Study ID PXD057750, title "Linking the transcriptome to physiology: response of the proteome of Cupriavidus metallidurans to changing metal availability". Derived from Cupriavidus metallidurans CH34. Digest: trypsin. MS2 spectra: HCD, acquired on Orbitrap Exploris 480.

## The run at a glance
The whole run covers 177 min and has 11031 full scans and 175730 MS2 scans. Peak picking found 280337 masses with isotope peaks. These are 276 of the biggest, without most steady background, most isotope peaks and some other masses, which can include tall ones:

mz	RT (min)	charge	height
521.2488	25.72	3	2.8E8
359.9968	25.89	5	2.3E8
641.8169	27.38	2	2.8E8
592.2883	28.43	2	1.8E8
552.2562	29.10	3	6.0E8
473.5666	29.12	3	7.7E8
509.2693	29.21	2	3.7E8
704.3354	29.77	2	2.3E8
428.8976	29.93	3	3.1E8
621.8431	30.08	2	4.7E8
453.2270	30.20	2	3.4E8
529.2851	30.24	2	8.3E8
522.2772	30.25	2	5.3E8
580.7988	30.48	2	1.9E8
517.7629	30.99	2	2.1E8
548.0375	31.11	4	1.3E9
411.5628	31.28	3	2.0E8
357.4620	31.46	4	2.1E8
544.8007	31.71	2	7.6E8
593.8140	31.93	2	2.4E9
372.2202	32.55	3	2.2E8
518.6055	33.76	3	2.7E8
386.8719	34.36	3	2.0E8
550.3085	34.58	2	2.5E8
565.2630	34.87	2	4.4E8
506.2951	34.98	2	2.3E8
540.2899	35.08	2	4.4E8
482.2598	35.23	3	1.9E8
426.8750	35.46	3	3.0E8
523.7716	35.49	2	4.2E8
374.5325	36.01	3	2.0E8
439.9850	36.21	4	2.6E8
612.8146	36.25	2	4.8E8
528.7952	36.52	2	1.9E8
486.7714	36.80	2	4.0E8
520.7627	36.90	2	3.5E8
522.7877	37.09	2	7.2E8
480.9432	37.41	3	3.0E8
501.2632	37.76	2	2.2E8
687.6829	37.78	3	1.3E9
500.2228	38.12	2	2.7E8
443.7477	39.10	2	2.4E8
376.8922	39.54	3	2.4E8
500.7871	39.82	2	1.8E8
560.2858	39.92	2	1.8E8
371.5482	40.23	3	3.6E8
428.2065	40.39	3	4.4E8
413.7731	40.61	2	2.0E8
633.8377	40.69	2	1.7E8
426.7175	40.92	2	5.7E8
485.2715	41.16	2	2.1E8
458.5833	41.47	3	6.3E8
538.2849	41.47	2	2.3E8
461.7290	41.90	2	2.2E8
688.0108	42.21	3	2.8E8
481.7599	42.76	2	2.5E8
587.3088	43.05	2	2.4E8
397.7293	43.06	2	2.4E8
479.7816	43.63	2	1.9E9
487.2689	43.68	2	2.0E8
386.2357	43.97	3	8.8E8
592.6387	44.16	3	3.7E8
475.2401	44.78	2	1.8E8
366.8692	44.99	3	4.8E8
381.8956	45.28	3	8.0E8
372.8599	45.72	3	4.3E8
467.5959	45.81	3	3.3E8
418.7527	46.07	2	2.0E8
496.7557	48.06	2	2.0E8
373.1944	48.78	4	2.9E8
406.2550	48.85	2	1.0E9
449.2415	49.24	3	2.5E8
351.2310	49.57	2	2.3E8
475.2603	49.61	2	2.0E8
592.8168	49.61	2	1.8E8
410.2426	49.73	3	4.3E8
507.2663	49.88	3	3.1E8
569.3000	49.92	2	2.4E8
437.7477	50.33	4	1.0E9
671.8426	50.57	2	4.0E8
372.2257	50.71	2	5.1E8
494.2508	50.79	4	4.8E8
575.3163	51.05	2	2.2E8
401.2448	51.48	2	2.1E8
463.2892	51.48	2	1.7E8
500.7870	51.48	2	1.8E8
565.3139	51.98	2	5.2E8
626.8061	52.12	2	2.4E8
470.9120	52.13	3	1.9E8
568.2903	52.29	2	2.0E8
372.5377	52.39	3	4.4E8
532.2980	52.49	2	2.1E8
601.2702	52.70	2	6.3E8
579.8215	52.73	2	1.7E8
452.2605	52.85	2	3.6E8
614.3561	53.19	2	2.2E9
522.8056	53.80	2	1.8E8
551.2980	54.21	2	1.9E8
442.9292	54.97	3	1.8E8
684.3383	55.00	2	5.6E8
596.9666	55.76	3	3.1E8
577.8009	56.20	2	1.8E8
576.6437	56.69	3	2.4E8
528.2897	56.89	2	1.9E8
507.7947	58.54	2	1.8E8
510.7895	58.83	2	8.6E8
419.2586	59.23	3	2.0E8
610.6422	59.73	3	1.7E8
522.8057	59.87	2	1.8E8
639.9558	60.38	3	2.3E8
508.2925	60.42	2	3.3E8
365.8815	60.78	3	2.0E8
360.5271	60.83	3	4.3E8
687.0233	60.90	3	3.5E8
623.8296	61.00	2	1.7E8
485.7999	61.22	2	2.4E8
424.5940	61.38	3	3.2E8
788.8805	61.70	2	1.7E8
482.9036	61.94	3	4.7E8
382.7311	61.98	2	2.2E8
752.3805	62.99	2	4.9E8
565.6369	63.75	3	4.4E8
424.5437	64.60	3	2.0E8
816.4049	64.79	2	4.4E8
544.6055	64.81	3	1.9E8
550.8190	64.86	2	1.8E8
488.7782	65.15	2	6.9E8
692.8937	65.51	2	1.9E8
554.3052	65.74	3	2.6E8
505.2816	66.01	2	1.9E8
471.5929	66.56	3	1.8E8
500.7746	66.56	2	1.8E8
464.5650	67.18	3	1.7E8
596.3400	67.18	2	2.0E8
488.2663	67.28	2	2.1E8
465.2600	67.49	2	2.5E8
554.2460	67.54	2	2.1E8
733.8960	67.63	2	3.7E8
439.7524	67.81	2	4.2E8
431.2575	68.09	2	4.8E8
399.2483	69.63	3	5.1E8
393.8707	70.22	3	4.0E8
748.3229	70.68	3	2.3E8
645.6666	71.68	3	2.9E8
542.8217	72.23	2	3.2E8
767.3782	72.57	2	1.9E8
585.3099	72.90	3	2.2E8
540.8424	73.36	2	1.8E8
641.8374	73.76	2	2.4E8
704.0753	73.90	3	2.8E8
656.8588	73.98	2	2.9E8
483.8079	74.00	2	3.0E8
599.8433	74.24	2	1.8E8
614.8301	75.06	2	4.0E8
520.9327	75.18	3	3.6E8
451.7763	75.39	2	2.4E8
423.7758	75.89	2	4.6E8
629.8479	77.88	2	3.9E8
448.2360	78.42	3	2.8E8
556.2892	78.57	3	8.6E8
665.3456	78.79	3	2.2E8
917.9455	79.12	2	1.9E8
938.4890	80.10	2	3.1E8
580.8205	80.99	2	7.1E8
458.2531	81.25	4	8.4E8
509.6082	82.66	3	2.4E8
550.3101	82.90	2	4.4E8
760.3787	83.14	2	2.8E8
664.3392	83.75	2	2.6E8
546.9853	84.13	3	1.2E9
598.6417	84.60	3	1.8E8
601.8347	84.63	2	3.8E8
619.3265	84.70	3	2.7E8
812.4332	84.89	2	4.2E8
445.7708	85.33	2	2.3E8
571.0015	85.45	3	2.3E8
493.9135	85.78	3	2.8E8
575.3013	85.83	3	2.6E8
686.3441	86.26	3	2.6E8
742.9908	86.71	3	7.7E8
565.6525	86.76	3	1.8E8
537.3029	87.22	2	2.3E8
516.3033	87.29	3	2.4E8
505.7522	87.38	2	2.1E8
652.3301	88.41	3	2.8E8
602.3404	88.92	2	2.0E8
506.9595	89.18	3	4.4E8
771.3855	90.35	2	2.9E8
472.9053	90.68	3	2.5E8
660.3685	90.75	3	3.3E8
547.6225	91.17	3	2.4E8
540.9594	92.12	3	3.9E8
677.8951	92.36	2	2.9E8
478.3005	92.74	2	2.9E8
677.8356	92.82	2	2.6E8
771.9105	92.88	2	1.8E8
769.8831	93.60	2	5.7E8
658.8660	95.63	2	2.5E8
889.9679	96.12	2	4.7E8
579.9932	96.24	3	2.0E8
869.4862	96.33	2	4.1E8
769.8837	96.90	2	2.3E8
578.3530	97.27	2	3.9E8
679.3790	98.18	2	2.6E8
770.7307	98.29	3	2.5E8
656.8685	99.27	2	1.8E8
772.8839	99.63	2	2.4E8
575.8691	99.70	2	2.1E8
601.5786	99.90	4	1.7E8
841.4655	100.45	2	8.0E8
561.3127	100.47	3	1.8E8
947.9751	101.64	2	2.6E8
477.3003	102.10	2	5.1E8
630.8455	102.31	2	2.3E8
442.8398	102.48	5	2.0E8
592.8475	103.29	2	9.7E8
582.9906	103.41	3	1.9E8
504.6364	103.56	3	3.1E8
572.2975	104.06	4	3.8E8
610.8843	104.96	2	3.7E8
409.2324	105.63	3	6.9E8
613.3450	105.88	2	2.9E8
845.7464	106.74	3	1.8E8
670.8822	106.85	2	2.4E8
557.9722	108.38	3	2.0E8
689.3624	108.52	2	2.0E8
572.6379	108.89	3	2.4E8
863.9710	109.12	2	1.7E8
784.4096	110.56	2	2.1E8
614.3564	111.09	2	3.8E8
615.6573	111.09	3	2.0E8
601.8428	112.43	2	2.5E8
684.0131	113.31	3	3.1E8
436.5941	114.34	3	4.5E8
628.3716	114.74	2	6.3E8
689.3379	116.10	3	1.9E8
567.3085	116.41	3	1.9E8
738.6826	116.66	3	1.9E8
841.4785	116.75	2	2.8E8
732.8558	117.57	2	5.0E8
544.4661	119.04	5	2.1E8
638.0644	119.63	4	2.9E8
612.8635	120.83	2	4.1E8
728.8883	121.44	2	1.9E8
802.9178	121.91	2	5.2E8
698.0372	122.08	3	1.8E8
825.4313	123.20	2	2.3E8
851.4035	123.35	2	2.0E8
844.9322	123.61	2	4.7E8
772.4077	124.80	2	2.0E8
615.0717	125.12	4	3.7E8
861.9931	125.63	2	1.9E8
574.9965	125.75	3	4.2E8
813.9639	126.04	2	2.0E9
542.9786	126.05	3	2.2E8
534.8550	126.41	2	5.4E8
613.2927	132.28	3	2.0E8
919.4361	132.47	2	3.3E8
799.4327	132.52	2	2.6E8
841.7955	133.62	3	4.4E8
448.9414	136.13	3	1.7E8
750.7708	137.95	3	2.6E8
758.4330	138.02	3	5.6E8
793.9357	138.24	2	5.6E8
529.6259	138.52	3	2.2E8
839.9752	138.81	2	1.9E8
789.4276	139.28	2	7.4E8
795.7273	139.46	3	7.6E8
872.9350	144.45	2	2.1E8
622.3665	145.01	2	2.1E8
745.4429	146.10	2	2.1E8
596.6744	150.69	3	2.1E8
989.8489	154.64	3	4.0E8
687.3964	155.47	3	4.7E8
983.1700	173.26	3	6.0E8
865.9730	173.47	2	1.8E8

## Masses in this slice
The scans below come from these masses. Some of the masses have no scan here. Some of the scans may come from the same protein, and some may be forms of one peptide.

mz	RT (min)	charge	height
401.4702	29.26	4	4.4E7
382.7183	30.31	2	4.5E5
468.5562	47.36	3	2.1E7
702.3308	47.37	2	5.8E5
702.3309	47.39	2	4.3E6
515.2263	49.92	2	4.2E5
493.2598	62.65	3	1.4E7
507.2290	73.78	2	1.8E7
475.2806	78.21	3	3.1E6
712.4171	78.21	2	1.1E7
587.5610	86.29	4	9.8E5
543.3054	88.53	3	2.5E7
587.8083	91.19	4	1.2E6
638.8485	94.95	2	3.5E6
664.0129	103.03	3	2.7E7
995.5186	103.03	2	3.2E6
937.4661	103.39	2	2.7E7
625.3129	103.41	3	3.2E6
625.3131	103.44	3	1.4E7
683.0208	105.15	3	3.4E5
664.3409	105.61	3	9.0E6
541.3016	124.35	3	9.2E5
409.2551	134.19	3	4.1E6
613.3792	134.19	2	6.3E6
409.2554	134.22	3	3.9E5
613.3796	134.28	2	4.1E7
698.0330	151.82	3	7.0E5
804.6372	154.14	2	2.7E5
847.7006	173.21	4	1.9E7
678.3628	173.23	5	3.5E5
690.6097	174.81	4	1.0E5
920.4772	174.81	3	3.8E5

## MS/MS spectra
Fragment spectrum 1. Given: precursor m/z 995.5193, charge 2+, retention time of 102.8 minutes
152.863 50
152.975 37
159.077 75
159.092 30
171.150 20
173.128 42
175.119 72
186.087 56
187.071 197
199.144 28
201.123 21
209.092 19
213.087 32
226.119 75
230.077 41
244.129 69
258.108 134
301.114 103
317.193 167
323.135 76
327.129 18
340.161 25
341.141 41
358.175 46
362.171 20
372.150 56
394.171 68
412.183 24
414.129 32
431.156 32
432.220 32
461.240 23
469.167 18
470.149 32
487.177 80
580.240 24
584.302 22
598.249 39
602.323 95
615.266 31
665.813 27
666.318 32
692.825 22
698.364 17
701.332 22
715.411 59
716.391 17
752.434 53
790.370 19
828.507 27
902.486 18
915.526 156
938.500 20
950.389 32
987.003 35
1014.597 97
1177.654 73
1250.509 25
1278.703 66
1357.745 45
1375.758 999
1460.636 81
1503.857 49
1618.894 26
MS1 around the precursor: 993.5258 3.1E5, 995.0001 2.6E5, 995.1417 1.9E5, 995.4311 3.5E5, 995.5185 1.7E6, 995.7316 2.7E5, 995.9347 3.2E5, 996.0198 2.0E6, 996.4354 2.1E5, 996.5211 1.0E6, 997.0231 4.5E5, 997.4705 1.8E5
Proposed sequence: DAANDKPTYVSLLGLDAAR
Est. probability: 99%
Other candidates: -
Protein: Geranyltranstransferase (ispA, Q1LK33)
Fragment annotation: y(1) = 175.12; y(3) = 317.19; y(4) = 432.22; y(6) = 602.32; y(7) = 715.41; y(9) = 915.53; y(10) = 1014.60; y(11) = 1177.65; y(12) = 1278.70; y(13) = 1375.76; y(14) = 1503.86; y(14) 2+ = 752.43; y(15) = 1618.89; y(17) 2+ = 902.49; b(2) = 187.07; b(3) = 258.11; b(4) = 372.15; b(5) = 487.18; b(6) = 615.27; y(13)-H2O = 1357.75; b(5)-H2O = 469.17; b(5)-NH3 = 470.15; b(6)-NH3 = 598.25; a(2) = 159.08; precursor-NH3 2+ = 987.00; internal-SL-CO = 173.13; internal-AN = 186.09; internal-SL = 201.12; internal-ND = 230.08; internal-DK = 244.13; internal-AND = 301.11; internal-NDK = 358.18; internal-PTY = 362.17; internal-PTYV = 461.24

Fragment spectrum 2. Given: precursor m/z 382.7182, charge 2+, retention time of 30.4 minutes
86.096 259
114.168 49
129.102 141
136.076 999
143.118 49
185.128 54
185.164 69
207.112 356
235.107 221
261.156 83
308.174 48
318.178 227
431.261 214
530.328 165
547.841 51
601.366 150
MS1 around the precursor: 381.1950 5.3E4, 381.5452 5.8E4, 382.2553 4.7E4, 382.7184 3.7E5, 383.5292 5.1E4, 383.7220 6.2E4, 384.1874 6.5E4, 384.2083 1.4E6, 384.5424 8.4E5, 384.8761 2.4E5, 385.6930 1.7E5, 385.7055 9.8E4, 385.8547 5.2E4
Proposed sequence: YAVLGGGK
Est. probability: 99%
Other candidates: -
Protein: Geranyltranstransferase (ispA, Q1LK33)
Fragment annotation: y(3) = 261.16; y(4) = 318.18; y(5) = 431.26; y(6) = 530.33; y(7) = 601.37; b(2) = 235.11; y(1)-H2O = 129.10; a(2) = 207.11; immonium L/I = 86.10; immonium Y = 136.08

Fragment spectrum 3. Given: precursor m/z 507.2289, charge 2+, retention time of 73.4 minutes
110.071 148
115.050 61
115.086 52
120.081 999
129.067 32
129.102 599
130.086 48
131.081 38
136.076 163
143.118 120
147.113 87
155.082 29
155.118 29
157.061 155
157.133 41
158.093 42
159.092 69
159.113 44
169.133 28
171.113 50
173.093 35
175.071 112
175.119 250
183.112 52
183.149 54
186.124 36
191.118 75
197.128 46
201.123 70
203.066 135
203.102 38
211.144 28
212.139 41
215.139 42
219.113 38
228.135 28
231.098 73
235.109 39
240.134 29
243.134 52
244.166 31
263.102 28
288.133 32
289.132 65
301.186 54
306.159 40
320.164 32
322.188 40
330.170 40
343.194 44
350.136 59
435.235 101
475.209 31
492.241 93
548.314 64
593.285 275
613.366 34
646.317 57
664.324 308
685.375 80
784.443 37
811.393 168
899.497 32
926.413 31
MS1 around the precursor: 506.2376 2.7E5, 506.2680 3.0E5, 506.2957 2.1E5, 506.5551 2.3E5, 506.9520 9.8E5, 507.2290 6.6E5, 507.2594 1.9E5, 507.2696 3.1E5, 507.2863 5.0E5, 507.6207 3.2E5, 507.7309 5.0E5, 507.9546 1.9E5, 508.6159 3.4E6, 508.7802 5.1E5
Proposed sequence: SDFATWMR
Est. probability: 99%
Other candidates: -
Protein: Geranyltranstransferase (ispA, Q1LK33)
Fragment annotation: y(1) = 175.12; y(2) = 306.16; y(3) = 492.24; y(4) = 593.29; y(5) = 664.32; y(6) = 811.39; y(7) = 926.41; b(2) = 203.07; b(3) = 350.14; y(1)-NH3 = 158.09; y(2)-NH3 = 289.13; y(3)-NH3 = 475.21; y(5)-H2O = 646.32; a(2) = 175.07; internal-AT-H2O = 155.08; internal-AT = 173.09; internal-FA-CO = 191.12; internal-FA = 219.11; internal-DF-CO = 235.11; internal-DF = 263.10; internal-TW = 288.13; immonium F = 120.08; immonium W = 159.09

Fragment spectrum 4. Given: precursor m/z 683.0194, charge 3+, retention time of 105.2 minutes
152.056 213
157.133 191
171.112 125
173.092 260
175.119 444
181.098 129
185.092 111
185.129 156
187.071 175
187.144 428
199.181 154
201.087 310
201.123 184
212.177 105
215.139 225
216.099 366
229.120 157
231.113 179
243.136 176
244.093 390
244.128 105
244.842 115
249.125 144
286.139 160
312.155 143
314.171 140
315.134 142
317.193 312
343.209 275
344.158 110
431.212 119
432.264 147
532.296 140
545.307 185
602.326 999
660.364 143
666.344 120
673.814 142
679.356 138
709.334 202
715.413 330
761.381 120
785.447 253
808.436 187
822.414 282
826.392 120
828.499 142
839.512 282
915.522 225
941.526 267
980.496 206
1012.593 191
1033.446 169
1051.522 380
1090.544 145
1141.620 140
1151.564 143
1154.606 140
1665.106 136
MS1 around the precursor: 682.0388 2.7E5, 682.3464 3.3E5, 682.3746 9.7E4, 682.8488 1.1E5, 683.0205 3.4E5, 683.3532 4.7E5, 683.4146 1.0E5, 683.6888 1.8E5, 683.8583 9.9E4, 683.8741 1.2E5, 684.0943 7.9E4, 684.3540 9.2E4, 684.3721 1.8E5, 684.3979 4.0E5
Relative to scan 1, this peptide measures about 57.01 Da heavier. The peaks in common include scan 1's y(1), y(3), y(6), y(7) and y(9).
Proposed sequence: (cam)-DAANDKPTYVSLLGLDAAR
Est. probability: 65%
Other candidates: -
Protein: Geranyltranstransferase (ispA, Q1LK33), if the peptide is right
Fragment annotation: y(1) = 175.12; y(3) = 317.19; y(5) = 545.31; y(6) = 602.33; y(7) = 715.41; y(8) = 828.50; y(9) = 915.52; b(2) = 244.09; b(3) = 315.13; b(9) = 1033.45; a(2) = 216.10; internal-GLD = 286.14

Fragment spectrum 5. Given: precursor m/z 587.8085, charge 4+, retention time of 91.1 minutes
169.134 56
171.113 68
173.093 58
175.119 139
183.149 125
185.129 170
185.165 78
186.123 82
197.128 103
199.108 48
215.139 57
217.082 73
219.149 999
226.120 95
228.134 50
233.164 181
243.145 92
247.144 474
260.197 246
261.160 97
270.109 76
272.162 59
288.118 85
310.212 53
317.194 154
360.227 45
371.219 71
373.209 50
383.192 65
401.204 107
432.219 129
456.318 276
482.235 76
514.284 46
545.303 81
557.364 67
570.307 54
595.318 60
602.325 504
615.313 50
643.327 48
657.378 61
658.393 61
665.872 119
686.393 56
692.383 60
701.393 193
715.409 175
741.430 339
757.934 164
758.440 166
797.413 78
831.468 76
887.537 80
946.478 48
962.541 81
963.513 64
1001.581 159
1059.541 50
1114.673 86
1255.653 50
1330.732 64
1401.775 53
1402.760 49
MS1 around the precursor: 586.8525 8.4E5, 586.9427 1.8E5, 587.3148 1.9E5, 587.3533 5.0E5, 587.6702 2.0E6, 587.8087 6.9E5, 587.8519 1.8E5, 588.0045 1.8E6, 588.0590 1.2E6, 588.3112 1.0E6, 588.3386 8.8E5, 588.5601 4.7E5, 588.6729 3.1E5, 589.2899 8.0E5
Compared with scan 1, this peptide measures about 358.18 Da heavier. Recurring here: that scan's y(1), y(3), y(4), y(6) and y(7).
Proposed sequence: TAGKDAAN(deam)DKPTYVSLLGLDAAR
Est. probability: 70%
Other candidates: -
Protein: Geranyltranstransferase (ispA, Q1LK33), if the peptide is right
Fragment annotation: y(1) = 175.12; y(3) = 317.19; y(4) = 432.22; y(5) = 545.30; y(6) = 602.33; y(7) = 715.41; b(2) = 173.09; b(7) = 615.31

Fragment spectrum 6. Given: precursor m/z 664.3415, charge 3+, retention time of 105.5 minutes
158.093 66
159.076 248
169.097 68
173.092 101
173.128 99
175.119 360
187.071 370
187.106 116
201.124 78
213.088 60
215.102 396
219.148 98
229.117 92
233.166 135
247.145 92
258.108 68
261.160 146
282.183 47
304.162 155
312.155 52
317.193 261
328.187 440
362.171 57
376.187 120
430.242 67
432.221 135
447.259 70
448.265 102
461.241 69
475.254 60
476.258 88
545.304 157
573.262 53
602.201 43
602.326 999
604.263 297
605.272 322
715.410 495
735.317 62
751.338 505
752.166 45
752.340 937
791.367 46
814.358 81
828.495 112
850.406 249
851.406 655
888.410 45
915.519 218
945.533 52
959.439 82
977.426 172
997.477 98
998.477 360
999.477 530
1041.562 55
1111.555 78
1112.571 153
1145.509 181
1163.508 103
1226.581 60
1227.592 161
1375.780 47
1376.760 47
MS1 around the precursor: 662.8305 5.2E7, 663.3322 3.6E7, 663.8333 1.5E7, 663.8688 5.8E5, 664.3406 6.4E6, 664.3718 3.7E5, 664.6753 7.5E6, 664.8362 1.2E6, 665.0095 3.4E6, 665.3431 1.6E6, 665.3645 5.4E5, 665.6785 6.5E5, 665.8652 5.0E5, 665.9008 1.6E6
Compared with scan 1, the neutral mass is about 0.98 Da heavier. Recurring here: that scan's b(2), b(3), y(1), y(3), y(4), y(6), y(7) and y(9).
Proposed sequence: DAAN(deam)DKPTYVSLLGLDAAR
Est. probability: 95%
Other candidates: -
Protein: Geranyltranstransferase (ispA, Q1LK33)
Fragment annotation: y(1) = 175.12; y(3) = 317.19; y(4) = 432.22; y(5) = 545.30; y(6) = 602.33; y(7) = 715.41; y(8) = 828.50; y(9) = 915.52; b(2) = 187.07; b(3) = 258.11; b(8) = 814.36; b(9) = 977.43; y(1)-NH3 = 158.09; b(11)-H2O = 1145.51; b(11)-H2O 2+ = 573.26; a(2) = 159.08; internal-PTY = 362.17; internal-PTYV = 461.24

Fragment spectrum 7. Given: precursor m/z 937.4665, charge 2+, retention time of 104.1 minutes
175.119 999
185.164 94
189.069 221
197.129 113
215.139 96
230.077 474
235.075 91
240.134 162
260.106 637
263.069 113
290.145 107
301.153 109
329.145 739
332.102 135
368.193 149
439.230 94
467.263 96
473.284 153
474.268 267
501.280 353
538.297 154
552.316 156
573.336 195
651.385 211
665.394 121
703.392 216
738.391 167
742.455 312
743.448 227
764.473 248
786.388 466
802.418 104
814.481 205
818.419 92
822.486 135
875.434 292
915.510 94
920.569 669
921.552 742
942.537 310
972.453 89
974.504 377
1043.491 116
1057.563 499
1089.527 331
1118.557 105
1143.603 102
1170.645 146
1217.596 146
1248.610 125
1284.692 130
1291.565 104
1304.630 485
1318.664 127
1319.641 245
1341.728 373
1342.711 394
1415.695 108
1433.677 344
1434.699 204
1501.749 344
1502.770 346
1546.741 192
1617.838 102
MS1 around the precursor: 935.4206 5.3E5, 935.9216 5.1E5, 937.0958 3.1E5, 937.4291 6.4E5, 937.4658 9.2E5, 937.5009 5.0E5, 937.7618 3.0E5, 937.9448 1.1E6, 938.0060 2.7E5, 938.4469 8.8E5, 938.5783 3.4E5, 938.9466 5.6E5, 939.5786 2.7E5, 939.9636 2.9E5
Proposed sequence: MGALC(cam)GNIDQAGLVALDR
Est. probability: 99%
Other candidates: -
Protein: Geranyltranstransferase (ispA, Q1LK33)
Fragment annotation: y(1) = 175.12; y(2) = 290.15; y(4) = 474.27; y(5) = 573.34; y(7) = 743.45; y(8) = 814.48; y(9) = 942.54; y(10) = 1057.56; y(11) = 1170.65; y(12) = 1284.69; y(13) = 1341.73; y(14) = 1501.75; b(2) = 189.07; b(3) = 260.11; internal-C(cam)GN = 332.10
Likely co-fragmented peptide: NM(ox)ITGAAQM(ox)DGAILVC(cam)SAADGPMPQTR, 3+, precursor 936.76. Ions: y(4) = 501.28; y(7) = 786.39; y(9) = 972.45; y(10) = 1043.49

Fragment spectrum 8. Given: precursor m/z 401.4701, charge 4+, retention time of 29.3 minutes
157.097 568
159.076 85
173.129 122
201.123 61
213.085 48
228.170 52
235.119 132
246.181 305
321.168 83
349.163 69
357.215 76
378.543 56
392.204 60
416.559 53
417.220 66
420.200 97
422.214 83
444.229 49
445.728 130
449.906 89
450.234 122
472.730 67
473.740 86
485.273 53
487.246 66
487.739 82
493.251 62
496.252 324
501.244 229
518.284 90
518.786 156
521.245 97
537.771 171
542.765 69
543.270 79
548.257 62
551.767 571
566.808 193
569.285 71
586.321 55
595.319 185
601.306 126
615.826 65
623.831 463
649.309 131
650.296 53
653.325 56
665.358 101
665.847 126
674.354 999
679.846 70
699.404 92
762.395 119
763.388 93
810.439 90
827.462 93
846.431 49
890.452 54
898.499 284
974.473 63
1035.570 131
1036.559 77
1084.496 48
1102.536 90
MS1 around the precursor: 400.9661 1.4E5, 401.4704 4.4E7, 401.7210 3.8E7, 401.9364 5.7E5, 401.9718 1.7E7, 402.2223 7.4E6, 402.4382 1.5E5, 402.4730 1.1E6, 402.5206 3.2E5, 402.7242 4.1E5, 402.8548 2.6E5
Proposed sequence: unknown

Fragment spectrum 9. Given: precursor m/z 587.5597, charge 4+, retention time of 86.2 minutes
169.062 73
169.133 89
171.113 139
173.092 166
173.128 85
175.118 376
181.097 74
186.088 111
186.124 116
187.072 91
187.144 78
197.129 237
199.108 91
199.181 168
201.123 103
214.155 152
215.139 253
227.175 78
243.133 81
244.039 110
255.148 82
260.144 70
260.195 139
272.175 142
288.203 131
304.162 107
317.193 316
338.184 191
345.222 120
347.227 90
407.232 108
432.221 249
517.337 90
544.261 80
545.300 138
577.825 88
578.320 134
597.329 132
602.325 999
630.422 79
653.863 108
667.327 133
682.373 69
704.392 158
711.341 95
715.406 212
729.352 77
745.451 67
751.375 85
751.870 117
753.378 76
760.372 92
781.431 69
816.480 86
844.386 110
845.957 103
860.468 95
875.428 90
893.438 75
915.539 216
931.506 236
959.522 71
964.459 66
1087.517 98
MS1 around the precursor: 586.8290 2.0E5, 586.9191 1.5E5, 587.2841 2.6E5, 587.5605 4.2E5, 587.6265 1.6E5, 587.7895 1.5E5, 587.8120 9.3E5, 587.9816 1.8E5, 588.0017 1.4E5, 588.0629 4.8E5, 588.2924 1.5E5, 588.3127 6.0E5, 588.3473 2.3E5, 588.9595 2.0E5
Relative to scan 1, the neutral mass is about 357.19 Da heavier. The peaks in common include that scan's y(1), y(3), y(4), y(6), y(7) and y(9). Moved by the same mass: that scan's b(4) to 729.35 (b(8) here).
Proposed sequence: TAGKDAANDKPTYVSLLGLDAAR
Est. probability: 99%
Other candidates: -
Protein: Geranyltranstransferase (ispA, Q1LK33)
Fragment annotation: y(1) = 175.12; y(3) = 317.19; y(4) = 432.22; y(5) = 545.30; y(6) = 602.33; y(7) = 715.41; y(9) = 915.54; y(16) 3+ = 578.32; b(2) = 173.09; b(8) = 729.35; b(9) = 844.39; b(13) 2+ = 667.33; b(15) 2+ = 760.37; b(8)-H2O = 711.34; b(15)-H2O 2+ = 751.38; b(15)-NH3 2+ = 751.87; b(18)-NH3 2+ = 893.44; internal-LG = 171.11; internal-SL-CO = 173.13; internal-PT-H2O = 181.10; internal-AN = 186.09; internal-GK = 186.12; internal-DA = 187.07; internal-PT = 199.11; internal-LL-CO = 199.18; internal-SL = 201.12; internal-LL = 227.18

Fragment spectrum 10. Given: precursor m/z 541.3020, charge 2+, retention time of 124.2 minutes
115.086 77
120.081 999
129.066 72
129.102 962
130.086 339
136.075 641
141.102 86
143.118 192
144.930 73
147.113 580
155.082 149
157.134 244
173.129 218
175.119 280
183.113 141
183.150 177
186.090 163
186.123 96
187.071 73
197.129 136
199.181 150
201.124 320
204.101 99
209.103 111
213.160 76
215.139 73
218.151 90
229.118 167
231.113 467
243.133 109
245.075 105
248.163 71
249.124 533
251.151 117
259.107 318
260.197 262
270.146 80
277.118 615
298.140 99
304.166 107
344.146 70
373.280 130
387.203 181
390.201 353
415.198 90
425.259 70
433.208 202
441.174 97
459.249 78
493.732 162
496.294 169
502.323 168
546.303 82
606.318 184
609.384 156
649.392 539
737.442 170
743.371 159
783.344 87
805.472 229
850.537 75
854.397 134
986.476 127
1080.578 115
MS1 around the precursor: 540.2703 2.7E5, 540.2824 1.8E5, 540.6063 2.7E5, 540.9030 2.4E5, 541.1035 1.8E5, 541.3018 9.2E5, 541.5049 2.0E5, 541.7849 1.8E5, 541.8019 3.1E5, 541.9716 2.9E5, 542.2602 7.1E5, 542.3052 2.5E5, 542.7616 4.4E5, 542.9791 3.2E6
Proposed sequence: EFGVFELIK
Est. probability: 95%
Other candidates: -
Protein: Abortive infection protein-like C-terminal domain-containing protein (Rmet_0848, Q1LQ42)
Fragment annotation: y(1) = 147.11; y(2) = 260.20; y(3) = 373.28; y(4) = 502.32; y(5) = 649.39; b(2) = 277.12; b(4) = 433.21; y(1)-H2O = 129.10; y(1)-NH3 = 130.09; b(2)-H2O = 259.11; b(4)-H2O = 415.20; a(2) = 249.12; internal-FGV = 304.17; internal-FEL = 390.20; immonium F = 120.08

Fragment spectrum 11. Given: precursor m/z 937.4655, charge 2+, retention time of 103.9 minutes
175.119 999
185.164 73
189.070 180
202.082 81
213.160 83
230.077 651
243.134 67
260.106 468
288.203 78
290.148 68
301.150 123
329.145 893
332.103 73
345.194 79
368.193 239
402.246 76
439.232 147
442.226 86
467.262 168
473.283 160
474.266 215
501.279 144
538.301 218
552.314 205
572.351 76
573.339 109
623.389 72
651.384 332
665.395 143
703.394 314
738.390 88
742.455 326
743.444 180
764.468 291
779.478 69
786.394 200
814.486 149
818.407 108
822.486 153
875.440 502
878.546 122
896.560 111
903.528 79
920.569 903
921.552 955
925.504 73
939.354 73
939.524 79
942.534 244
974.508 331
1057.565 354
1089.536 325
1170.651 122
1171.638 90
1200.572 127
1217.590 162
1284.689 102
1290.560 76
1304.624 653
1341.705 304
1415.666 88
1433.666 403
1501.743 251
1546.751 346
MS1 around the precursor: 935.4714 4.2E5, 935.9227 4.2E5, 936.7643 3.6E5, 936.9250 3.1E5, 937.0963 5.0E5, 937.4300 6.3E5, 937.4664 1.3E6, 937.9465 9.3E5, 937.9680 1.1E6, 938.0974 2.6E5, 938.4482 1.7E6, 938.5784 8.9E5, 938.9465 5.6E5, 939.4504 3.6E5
The same precursor as scan 7 and at about the same time. Recurring here: scan 7's y(7), y(8), y(9), y(10), y(11), y(12), y(13) and y(14).
Proposed sequence: MGALC(cam)GNIDQAGLVALDR
Est. probability: 99%
Other candidates: -
Protein: Geranyltranstransferase (ispA, Q1LK33)
Fragment annotation: y(1) = 175.12; y(2) = 290.15; y(4) = 474.27; y(5) = 573.34; y(7) = 743.44; y(8) = 814.49; y(9) = 942.53; y(10) = 1057.57; y(11) = 1170.65; y(12) = 1284.69; y(13) = 1341.71; y(14) = 1501.74; b(2) = 189.07; b(3) = 260.11; y(9)-NH3 = 925.50; internal-C(cam)GN = 332.10

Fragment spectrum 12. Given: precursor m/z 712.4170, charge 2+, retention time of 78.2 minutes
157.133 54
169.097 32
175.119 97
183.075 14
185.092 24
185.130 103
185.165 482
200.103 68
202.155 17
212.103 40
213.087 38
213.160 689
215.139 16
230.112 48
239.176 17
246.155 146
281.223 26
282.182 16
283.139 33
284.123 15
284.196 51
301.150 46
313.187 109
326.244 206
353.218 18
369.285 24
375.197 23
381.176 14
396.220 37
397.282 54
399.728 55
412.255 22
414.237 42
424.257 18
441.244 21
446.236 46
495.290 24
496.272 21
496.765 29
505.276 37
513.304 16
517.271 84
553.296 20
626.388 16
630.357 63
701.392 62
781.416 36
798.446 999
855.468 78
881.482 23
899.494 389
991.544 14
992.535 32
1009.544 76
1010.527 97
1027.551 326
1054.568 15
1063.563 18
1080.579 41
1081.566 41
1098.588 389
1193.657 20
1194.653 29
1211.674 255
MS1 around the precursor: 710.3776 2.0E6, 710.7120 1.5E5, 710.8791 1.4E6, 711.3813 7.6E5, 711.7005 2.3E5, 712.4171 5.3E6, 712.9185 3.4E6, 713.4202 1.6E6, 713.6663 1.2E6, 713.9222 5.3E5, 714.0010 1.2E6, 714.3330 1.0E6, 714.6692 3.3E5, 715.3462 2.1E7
Proposed sequence: IVLAQTPALAAEAR
Est. probability: 99%
Other candidates: -
Protein: Geranyltranstransferase (ispA, Q1LK33)
Fragment annotation: y(1) = 175.12; y(2) = 246.16; y(3) = 375.20; y(4) = 446.24; y(5) = 517.27; y(6) = 630.36; y(7) = 701.39; y(8) = 798.45; y(8) 2+ = 399.73; y(9) = 899.49; y(10) = 1027.55; y(11) = 1098.59; y(12) = 1211.67; b(2) = 213.16; b(3) = 326.24; b(4) = 397.28; b(6) = 626.39; y(8)-NH3 = 781.42; y(9)-H2O = 881.48; y(9)-H2O 2+ = 441.24; y(10)-H2O = 1009.54; y(10)-NH3 = 1010.53; y(10)-H2O 2+ = 505.28; y(11)-H2O = 1080.58; y(11)-NH3 = 1081.57; y(12)-H2O = 1193.66; y(12)-NH3 = 1194.65; a(2) = 185.17; a(4) = 369.29; internal-LA-CO = 157.13; internal-PA = 169.10; internal-LA = 185.13; internal-AQ = 200.10; internal-QT-H2O = 212.10; internal-QT = 230.11; internal-PAL = 282.18; internal-AQT-H2O = 283.14; internal-VLA = 284.20; internal-AQT = 301.15; internal-LAQ = 313.19; internal-PALA = 353.22; internal-VLAQ = 412.26; internal-LAQT = 414.24; internal-PALAA = 424.26; internal-PALAAE = 553.30

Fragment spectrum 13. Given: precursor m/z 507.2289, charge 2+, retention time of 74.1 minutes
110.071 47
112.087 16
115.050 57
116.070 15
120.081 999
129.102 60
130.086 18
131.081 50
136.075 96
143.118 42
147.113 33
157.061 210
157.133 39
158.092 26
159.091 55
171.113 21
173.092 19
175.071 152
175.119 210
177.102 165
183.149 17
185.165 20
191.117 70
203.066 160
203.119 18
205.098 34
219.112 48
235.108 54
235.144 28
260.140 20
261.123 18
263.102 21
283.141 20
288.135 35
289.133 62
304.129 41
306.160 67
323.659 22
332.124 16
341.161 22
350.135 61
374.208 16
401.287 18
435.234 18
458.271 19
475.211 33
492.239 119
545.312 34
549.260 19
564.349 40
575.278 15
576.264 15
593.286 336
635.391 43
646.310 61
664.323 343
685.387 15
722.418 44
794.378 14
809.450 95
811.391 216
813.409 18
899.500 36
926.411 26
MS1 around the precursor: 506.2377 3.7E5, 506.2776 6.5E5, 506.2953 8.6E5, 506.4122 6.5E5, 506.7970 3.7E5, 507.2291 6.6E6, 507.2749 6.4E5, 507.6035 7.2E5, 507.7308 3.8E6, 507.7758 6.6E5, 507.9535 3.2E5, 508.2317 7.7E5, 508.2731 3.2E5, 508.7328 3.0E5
The same precursor as scan 3. Recurring here: scan 3's b(3), y(1), y(2), y(3), y(4), y(5), y(6) and y(7).
Proposed sequence: SDFATWMR
Est. probability: 99%
Other candidates: -
Protein: Geranyltranstransferase (ispA, Q1LK33)
Fragment annotation: y(1) = 175.12; y(2) = 306.16; y(3) = 492.24; y(4) = 593.29; y(5) = 664.32; y(6) = 811.39; y(7) = 926.41; b(2) = 203.07; b(3) = 350.14; y(1)-NH3 = 158.09; y(2)-NH3 = 289.13; y(3)-NH3 = 475.21; y(4)-H2O = 575.28; y(4)-NH3 = 576.26; y(5)-H2O = 646.31; y(5)-H2O 2+ = 323.66; b(3)-H2O = 332.12; a(2) = 175.07; internal-AT = 173.09; internal-FA-CO = 191.12; internal-FA = 219.11; internal-DF-CO = 235.11; internal-TW-CO = 260.14; internal-DF = 263.10; internal-TW = 288.14; immonium R-NH3 = 112.09; immonium F = 120.08; immonium W = 159.09
Likely co-fragmented peptide: GFSSAYLLR, 2+, precursor 507.27. Ions: b(2) = 205.10; y(3) = 401.29; y(4) = 564.35; y(5) = 635.39; y(6) = 722.42; y(7) = 809.45

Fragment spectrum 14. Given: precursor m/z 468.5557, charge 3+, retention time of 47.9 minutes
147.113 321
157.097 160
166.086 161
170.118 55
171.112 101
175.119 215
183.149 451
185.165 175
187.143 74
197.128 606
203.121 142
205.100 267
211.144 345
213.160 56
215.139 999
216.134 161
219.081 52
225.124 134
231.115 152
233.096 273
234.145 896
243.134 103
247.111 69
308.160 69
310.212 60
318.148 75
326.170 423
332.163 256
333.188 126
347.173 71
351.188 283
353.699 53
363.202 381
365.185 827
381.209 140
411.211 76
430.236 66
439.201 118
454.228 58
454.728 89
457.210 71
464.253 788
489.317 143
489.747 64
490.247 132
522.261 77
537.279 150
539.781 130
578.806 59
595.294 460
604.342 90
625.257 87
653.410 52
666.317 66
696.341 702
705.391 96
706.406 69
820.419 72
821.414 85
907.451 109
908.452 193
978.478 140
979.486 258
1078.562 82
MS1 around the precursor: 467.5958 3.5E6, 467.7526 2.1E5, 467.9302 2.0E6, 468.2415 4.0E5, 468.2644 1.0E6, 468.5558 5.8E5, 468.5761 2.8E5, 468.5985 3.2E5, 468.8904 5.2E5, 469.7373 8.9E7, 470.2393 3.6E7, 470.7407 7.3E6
Proposed sequence: TDAHEALEGFGTR
Est. probability: 90%
Other candidates: -
Protein: Geranyltranstransferase (ispA, Q1LK33)
Fragment annotation: y(1) = 175.12; y(3) = 333.19; y(5) = 537.28; y(6) = 666.32; y(9) = 979.49; y(9) 2+ = 490.25; b(6) = 625.26
Likely co-fragmented peptide: IPLVASDTDSVKR, 3+, precursor 467.60. Ions: b(2) = 211.14; y(4) = 489.32; y(5) = 604.34; y(6) = 705.39; y(7) = 820.42; y(8) = 907.45

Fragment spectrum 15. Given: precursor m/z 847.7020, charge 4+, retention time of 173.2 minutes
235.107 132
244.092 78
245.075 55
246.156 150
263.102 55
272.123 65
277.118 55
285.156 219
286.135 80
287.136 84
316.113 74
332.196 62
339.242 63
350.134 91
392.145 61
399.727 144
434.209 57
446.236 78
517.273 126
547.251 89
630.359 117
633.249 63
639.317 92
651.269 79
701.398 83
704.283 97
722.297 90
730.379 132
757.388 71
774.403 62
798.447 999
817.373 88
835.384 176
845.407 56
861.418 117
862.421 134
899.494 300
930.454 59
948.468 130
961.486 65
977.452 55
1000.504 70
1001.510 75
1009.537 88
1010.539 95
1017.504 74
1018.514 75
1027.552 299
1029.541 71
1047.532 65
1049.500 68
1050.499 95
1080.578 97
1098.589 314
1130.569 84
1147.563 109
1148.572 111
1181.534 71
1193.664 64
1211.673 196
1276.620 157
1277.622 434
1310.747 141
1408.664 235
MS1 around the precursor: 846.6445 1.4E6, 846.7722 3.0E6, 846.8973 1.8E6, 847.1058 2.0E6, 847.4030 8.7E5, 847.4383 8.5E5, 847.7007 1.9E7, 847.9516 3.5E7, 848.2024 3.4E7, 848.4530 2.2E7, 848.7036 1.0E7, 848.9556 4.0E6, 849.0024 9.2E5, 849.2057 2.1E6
Against scan 12, the neutral mass is about 1963.96 Da heavier. The peaks in common include that scan's y(6), y(7), y(8), y(8) 2+, y(9), y(10), y(11) and y(12).
Proposed sequence: AYDEATALLVGDALQSQAFIVLAQTPALAAEAR
Est. probability: 99%
Other candidates: -
Protein: Geranyltranstransferase (ispA, Q1LK33)
Fragment annotation: y(2) = 246.16; y(4) = 446.24; y(5) = 517.27; y(6) = 630.36; y(7) = 701.40; y(8) = 798.45; y(8) 2+ = 399.73; y(9) = 899.49; y(10) = 1027.55; y(11) = 1098.59; y(12) = 1211.67; y(13) = 1310.75; b(2) = 235.11; b(3) = 350.13; b(7) = 722.30; b(8) = 835.38; b(9) = 948.47; b(10) = 1047.53; y(10)-H2O = 1009.54; y(11)-H2O = 1080.58; y(12)-H2O = 1193.66; b(6)-H2O = 633.25; b(7)-H2O = 704.28; b(8)-H2O = 817.37; b(9)-H2O = 930.45; internal-GDA = 244.09; internal-DE = 245.08; internal-VGD = 272.12; internal-SQA = 287.14; internal-DEA = 316.11; internal-AFI = 332.20; y(10)-H2O iso1 = 1010.54

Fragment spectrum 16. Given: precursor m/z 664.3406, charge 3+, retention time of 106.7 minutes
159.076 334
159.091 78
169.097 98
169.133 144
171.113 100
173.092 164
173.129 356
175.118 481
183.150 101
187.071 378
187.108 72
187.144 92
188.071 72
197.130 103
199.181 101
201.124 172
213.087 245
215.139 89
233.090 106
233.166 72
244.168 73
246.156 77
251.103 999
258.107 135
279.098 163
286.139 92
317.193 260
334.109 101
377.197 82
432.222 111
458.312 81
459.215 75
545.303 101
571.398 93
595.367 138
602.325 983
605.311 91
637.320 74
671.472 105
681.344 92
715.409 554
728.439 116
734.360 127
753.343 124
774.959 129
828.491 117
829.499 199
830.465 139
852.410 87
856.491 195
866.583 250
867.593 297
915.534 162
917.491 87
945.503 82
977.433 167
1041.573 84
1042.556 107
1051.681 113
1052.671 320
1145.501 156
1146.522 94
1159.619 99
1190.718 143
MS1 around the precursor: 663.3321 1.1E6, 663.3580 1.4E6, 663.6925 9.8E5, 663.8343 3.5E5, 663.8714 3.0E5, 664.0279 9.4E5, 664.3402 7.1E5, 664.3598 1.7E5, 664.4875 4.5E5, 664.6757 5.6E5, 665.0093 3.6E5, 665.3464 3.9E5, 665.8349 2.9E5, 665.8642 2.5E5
Same precursor as scan 6. Shared peaks include that scan's y(1), y(3), y(4), y(5), y(6), y(7), y(8) and y(9).
Proposed sequence: DAAN(deam)DKPTYVSLLGLDAAR
Est. probability: 90%
Other candidates: -
Protein: Geranyltranstransferase (ispA, Q1LK33)
Fragment annotation: y(1) = 175.12; y(2) = 246.16; y(3) = 317.19; y(4) = 432.22; y(5) = 545.30; y(6) = 602.33; y(7) = 715.41; y(8) = 828.49; y(9) = 915.53; b(2) = 187.07; b(3) = 258.11; b(9) = 977.43; b(11)-H2O = 1145.50; a(2) = 159.08; internal-GLD = 286.14

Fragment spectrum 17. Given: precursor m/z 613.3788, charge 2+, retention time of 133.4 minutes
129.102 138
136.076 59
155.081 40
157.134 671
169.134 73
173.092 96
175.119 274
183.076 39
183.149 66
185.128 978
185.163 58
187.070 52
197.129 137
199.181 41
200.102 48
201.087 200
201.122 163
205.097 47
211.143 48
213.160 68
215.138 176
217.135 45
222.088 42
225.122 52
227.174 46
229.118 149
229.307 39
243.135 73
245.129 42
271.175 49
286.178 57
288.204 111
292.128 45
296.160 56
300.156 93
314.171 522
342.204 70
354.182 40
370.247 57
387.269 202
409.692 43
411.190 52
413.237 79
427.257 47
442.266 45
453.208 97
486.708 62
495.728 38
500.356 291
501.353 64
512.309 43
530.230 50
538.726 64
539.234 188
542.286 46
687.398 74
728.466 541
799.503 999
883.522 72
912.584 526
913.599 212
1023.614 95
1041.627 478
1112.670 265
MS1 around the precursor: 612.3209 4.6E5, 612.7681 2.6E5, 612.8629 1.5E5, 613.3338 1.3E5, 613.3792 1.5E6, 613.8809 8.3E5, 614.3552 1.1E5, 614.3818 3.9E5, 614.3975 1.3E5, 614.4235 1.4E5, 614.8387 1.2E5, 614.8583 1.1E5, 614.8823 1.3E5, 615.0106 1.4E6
Proposed sequence: LAELADLIVLR
Est. probability: 99%
Other candidates: -
Protein: Geranyltranstransferase (ispA, Q1LK33)
Fragment annotation: y(1) = 175.12; y(2) = 288.20; y(3) = 387.27; y(4) = 500.36; y(6) = 728.47; y(7) = 799.50; y(8) = 912.58; y(9) = 1041.63; y(10) = 1112.67; b(2) = 185.13; b(3) = 314.17; b(4) = 427.26; y(2)-NH3 = 271.18; y(3)-NH3 = 370.25; y(9)-H2O = 1023.61; y(9)-H2O 2+ = 512.31; b(3)-H2O = 296.16; a(2) = 157.13; a(3) = 286.18; internal-AE-CO = 173.09; internal-AE-H2O = 183.08; internal-IV-CO = 185.16; internal-AD = 187.07; internal-LI-CO = 199.18; internal-AE = 201.09; internal-DL-CO = 201.12; internal-IV = 213.16; internal-EL-CO = 215.14; internal-EL-H2O = 225.12; internal-LI = 227.17; internal-DL = 229.12; internal-EL = 243.14; internal-LAD = 300.16; internal-DLI = 342.20; internal-LADL = 413.24

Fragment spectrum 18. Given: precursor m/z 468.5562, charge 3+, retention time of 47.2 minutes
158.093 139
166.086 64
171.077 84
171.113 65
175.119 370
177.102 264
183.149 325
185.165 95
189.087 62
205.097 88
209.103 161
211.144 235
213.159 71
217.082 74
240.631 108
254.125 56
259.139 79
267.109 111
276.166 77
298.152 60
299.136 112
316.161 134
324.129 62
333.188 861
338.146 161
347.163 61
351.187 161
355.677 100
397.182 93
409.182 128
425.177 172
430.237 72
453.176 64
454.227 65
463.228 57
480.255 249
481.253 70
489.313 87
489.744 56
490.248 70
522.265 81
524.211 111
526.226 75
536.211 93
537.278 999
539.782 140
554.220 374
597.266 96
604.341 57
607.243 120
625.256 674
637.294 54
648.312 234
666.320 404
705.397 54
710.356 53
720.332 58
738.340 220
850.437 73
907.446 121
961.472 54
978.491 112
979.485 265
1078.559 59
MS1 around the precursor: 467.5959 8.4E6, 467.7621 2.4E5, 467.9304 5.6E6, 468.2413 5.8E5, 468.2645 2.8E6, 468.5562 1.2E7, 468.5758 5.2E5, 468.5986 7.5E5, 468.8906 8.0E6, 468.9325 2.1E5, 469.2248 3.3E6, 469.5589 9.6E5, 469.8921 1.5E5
The same precursor as scan 14. Shared peaks include that scan's b(6), y(1), y(3), y(5), y(6), y(9) and y(9) 2+.
Proposed sequence: TDAHEALEGFGTR
Est. probability: 99%
Other candidates: -
Protein: Geranyltranstransferase (ispA, Q1LK33)
Fragment annotation: y(1) = 175.12; y(2) = 276.17; y(3) = 333.19; y(4) = 480.26; y(4) 2+ = 240.63; y(5) = 537.28; y(6) = 666.32; y(8) = 850.44; y(9) = 979.49; y(9) 2+ = 490.25; b(2) = 217.08; b(4) = 425.18; b(5) = 554.22; b(6) = 625.26; b(7) = 738.34; y(1)-NH3 = 158.09; y(2)-NH3 = 259.14; y(3)-NH3 = 316.16; y(4)-NH3 = 463.23; y(6)-H2O = 648.31; y(9)-H2O = 961.47; b(5)-H2O = 536.21; b(6)-H2O = 607.24; b(7)-H2O = 720.33; a(2) = 189.09; a(4) = 397.18; a(5) = 526.23; a(6) = 597.27; internal-GF-CO = 177.10; internal-GF = 205.10; internal-AH = 209.10; internal-HE = 267.11; internal-DAH = 324.13; internal-AHE = 338.15; internal-AHEA = 409.18

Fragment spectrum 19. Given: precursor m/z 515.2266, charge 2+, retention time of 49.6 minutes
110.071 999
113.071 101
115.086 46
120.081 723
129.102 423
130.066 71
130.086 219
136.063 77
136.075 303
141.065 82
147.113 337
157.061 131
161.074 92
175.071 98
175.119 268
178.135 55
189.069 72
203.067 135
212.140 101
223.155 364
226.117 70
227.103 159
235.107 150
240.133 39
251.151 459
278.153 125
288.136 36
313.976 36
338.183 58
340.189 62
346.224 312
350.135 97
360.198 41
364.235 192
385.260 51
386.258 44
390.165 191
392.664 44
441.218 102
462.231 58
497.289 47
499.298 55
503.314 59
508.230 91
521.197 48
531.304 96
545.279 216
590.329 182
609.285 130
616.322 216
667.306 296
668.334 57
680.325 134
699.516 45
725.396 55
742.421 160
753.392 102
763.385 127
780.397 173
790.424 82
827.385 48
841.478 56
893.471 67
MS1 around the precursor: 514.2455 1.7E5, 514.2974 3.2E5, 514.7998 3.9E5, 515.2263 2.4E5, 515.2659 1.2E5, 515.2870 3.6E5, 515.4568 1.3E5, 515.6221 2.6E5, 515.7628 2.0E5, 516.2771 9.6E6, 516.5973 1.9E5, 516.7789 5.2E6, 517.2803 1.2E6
Against scan 3, this peptide measures about 16.00 Da heavier. Recurring here: that scan's b(2), b(3) and y(1). Moved by the same mass: scan 3's y(3) to 508.23, y(4) to 609.29, y(5) to 680.33, y(6) to 827.39.
Proposed sequence: SDFATWM(ox)R
Est. probability: 99%
Other candidates: -
Protein: Geranyltranstransferase (ispA, Q1LK33)
Fragment annotation: y(1) = 175.12; y(3) = 508.23; y(4) = 609.29; y(5) = 680.33; y(6) = 827.39; b(2) = 203.07; b(3) = 350.14; y(5)-CH4SO = 616.32; y(6)-CH4SO = 763.39; a(2) = 175.07; immonium F = 120.08
Likely co-fragmented peptide: HLLPEYMK, 2+, precursor 515.77. Ions: y(1) = 147.11; b(2) = 251.15; y(2) = 278.15; b(3) = 364.24; y(3) = 441.22; b(5) = 590.33; b(6) = 753.39; y(6) = 780.40

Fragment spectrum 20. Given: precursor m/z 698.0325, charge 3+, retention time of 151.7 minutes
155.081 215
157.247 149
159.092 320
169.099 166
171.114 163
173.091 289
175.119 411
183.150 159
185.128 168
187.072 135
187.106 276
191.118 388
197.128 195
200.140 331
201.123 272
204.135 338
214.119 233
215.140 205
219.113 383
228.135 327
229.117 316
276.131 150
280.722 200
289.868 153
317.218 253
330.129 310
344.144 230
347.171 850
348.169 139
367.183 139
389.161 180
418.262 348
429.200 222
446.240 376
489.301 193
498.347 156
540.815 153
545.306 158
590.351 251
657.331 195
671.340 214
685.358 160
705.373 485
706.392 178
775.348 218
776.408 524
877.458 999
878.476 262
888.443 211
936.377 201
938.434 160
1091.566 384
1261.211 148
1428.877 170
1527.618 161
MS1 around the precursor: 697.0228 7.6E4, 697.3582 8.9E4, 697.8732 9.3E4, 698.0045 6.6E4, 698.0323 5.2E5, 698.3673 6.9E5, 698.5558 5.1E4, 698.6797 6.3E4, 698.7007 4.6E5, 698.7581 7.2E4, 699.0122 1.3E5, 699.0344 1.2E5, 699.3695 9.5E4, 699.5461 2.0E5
Proposed sequence: AFQVVDDILDVTADTATLGK
Est. probability: 99%
Other candidates: -
Protein: Geranyltranstransferase (ispA, Q1LK33)
Fragment annotation: y(2) = 204.14; y(3) = 317.22; y(4) = 418.26; y(5) = 489.30; y(6) = 590.35; y(7) = 705.37; y(8) = 776.41; y(9) = 877.46; y(11) = 1091.57; b(2) = 219.11; b(3) = 347.17; b(4) = 446.24; b(5) = 545.31; b(7) = 775.35; b(8) = 888.44; y(2)-NH3 = 187.11; y(4)-NH3 2+ = 201.12; a(2) = 191.12; internal-TA-H2O = 155.08; internal-LG = 171.11; internal-TA = 173.09; internal-AD = 187.07; internal-TL-H2O = 197.13; internal-QV-CO = 200.14; internal-TL = 215.14; internal-QV = 228.14; internal-DI = 229.12; internal-FQ = 276.13; internal-VDD = 330.13; internal-DDI = 344.14; internal-VVDD = 429.20

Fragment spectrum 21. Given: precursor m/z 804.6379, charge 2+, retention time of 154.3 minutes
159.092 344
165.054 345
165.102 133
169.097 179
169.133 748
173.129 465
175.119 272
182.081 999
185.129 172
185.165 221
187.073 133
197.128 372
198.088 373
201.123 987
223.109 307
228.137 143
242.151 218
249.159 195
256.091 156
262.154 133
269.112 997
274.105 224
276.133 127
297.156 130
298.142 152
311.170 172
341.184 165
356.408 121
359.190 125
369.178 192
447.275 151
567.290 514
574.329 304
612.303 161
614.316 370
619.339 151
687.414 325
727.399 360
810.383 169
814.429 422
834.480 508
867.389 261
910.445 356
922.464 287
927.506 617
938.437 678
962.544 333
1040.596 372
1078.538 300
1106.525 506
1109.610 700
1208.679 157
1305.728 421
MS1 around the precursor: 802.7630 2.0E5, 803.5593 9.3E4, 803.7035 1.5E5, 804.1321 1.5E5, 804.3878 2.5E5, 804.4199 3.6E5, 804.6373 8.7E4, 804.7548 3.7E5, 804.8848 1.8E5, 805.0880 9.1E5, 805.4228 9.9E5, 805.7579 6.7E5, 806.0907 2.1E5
Proposed sequence: no peptide assigned

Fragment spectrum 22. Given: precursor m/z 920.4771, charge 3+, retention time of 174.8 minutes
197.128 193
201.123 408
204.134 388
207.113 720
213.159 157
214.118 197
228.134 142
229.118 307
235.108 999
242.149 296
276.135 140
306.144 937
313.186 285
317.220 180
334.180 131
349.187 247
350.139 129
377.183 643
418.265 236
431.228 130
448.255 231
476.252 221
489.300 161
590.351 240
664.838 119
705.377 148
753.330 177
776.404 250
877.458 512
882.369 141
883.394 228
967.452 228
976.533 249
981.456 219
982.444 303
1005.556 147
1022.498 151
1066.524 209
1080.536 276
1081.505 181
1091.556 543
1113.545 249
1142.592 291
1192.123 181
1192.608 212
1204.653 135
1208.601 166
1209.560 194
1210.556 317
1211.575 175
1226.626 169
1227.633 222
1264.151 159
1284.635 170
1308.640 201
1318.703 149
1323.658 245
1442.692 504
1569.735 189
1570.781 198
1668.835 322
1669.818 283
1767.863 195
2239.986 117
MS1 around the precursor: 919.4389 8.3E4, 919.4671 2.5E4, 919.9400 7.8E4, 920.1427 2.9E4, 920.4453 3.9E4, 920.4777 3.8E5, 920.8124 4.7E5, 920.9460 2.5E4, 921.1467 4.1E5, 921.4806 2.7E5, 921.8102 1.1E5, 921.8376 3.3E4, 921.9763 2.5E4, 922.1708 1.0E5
Against scan 20, this peptide measures about 667.33 Da heavier. The peaks in common include scan 20's y(3), y(4), y(5), y(6), y(7), y(8), y(9) and y(11). Moved by the same mass: scan 20's b(7) to 1442.69 (b(14) here).
Proposed sequence: YAAAVGLAFQVVDDILDVTADTATLGK with a sodium ion in place of a proton (+21.982 Da); the site is not settled
Est. probability: 90%
Other candidates: -
Protein: Geranyltranstransferase (ispA, Q1LK33)
Fragment annotation: y(2) = 204.13; y(3) = 317.22; y(4) = 418.27; y(5) = 489.30; y(6) = 590.35; y(7) = 705.38; y(8) = 776.40; y(9) = 877.46; y(10) = 976.53; y(11) = 1091.56; y(12) = 1204.65; y(15) = 1569.74; y(17) = 1767.86; y(22) 2+ = 1142.59; y(23) 2+ = 1192.12; y(24) 2+ = 1227.63; b(2) = 235.11; b(3) = 306.14; b(4) = 377.18; b(5) = 476.25; b(14) = 1442.69; b(16) = 1668.84; y(4)-NH3 2+ = 201.12; a(2) = 207.11; a(4) = 349.19; a(5) = 448.26; internal-AAA = 214.12; internal-QV = 228.13; internal-DI = 229.12; internal-AAV = 242.15; internal-FQ = 276.14; internal-AAAV = 313.19

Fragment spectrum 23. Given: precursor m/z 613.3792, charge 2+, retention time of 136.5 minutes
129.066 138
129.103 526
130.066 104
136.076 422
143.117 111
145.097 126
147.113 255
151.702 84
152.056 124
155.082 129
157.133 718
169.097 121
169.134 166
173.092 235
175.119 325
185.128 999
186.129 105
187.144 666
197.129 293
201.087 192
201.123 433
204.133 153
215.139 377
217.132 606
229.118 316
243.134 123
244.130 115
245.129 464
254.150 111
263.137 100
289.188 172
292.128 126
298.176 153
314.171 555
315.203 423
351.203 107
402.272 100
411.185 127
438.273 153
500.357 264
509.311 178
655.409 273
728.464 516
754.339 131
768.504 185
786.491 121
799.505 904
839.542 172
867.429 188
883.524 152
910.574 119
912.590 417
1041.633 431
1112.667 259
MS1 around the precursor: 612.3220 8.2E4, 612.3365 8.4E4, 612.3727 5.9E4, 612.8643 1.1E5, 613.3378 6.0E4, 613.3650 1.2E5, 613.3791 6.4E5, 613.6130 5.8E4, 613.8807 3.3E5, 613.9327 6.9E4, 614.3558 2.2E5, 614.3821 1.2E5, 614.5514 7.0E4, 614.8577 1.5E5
Same precursor as scan 17, but 3 min later. Recurring here: scan 17's b(3), y(1), y(4), y(6), y(7), y(8), y(9) and y(10).
Proposed sequence: LAELADLIVLR
Est. probability: 99%
Other candidates: -
Protein: Geranyltranstransferase (ispA, Q1LK33)
Fragment annotation: y(1) = 175.12; y(4) = 500.36; y(6) = 728.46; y(7) = 799.51; y(8) = 912.59; y(9) = 1041.63; y(10) = 1112.67; b(2) = 185.13; b(3) = 314.17; a(2) = 157.13

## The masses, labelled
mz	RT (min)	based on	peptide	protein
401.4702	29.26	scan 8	no label	-
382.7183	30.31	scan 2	YAVLGGGK	ispA
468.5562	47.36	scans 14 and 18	TDAHEALEGFGTR	ispA
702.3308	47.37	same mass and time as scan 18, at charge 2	TDAHEALEGFGTR	ispA
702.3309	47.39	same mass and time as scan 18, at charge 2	TDAHEALEGFGTR	ispA
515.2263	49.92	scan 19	SDFATWM(ox)R	ispA
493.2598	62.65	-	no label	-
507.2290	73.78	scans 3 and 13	SDFATWMR	ispA
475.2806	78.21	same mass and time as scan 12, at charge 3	IVLAQTPALAAEAR	ispA
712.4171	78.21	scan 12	IVLAQTPALAAEAR	ispA
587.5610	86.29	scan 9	TAGKDAANDKPTYVSLLGLDAAR	ispA
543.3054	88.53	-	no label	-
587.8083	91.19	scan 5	TAGKDAAN(deam)DKPTYVSLLGLDAAR (uncertain)	ispA, if the peptide is right
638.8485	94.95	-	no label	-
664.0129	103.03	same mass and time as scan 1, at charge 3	DAANDKPTYVSLLGLDAAR	ispA
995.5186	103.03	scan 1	DAANDKPTYVSLLGLDAAR	ispA
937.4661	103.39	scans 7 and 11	MGALC(cam)GNIDQAGLVALDR	ispA
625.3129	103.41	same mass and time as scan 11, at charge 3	MGALC(cam)GNIDQAGLVALDR	ispA
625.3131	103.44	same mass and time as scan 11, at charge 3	MGALC(cam)GNIDQAGLVALDR	ispA
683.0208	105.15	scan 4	(cam)-DAANDKPTYVSLLGLDAAR (uncertain)	ispA, if the peptide is right
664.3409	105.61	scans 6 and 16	DAAN(deam)DKPTYVSLLGLDAAR	ispA
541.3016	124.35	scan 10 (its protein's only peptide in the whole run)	EFGVFELIK	Abortive infection protein-like C-terminal domain-containing protein (Q1LQ42) (rests on one peptide)
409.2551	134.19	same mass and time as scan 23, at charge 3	LAELADLIVLR	ispA
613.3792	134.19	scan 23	LAELADLIVLR	ispA
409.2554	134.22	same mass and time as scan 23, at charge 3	LAELADLIVLR	ispA
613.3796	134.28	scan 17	LAELADLIVLR	ispA
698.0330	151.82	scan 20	AFQVVDDILDVTADTATLGK	ispA
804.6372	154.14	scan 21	no label	-
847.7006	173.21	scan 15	AYDEATALLVGDALQSQAFIVLAQTPALAAEAR	ispA
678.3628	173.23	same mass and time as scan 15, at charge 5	AYDEATALLVGDALQSQAFIVLAQTPALAAEAR	ispA
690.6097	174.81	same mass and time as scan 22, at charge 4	YAAAVGLAFQVVDDILDVTADTATLGK with a sodium ion in place of a proton (+21.982 Da) (unlocalised)	ispA
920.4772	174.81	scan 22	YAAAVGLAFQVVDDILDVTADTATLGK plus a sodium ion in place of a proton (+21.982 Da), site not determined	ispA

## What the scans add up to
- Scans 1, 2, 3, 6, 7, 9, 11, 12, 13, 14, 15, 16, 17, 18, 19, 20, 22 and 23: 11 peptides of Geranyltranstransferase (ispA, Q1LK33). These scans cover residues 2-9, 39-46, 105-137, 191-258, 266-278 and 282-292 of its 294 residues. Scans 4 and 5 may belong here too.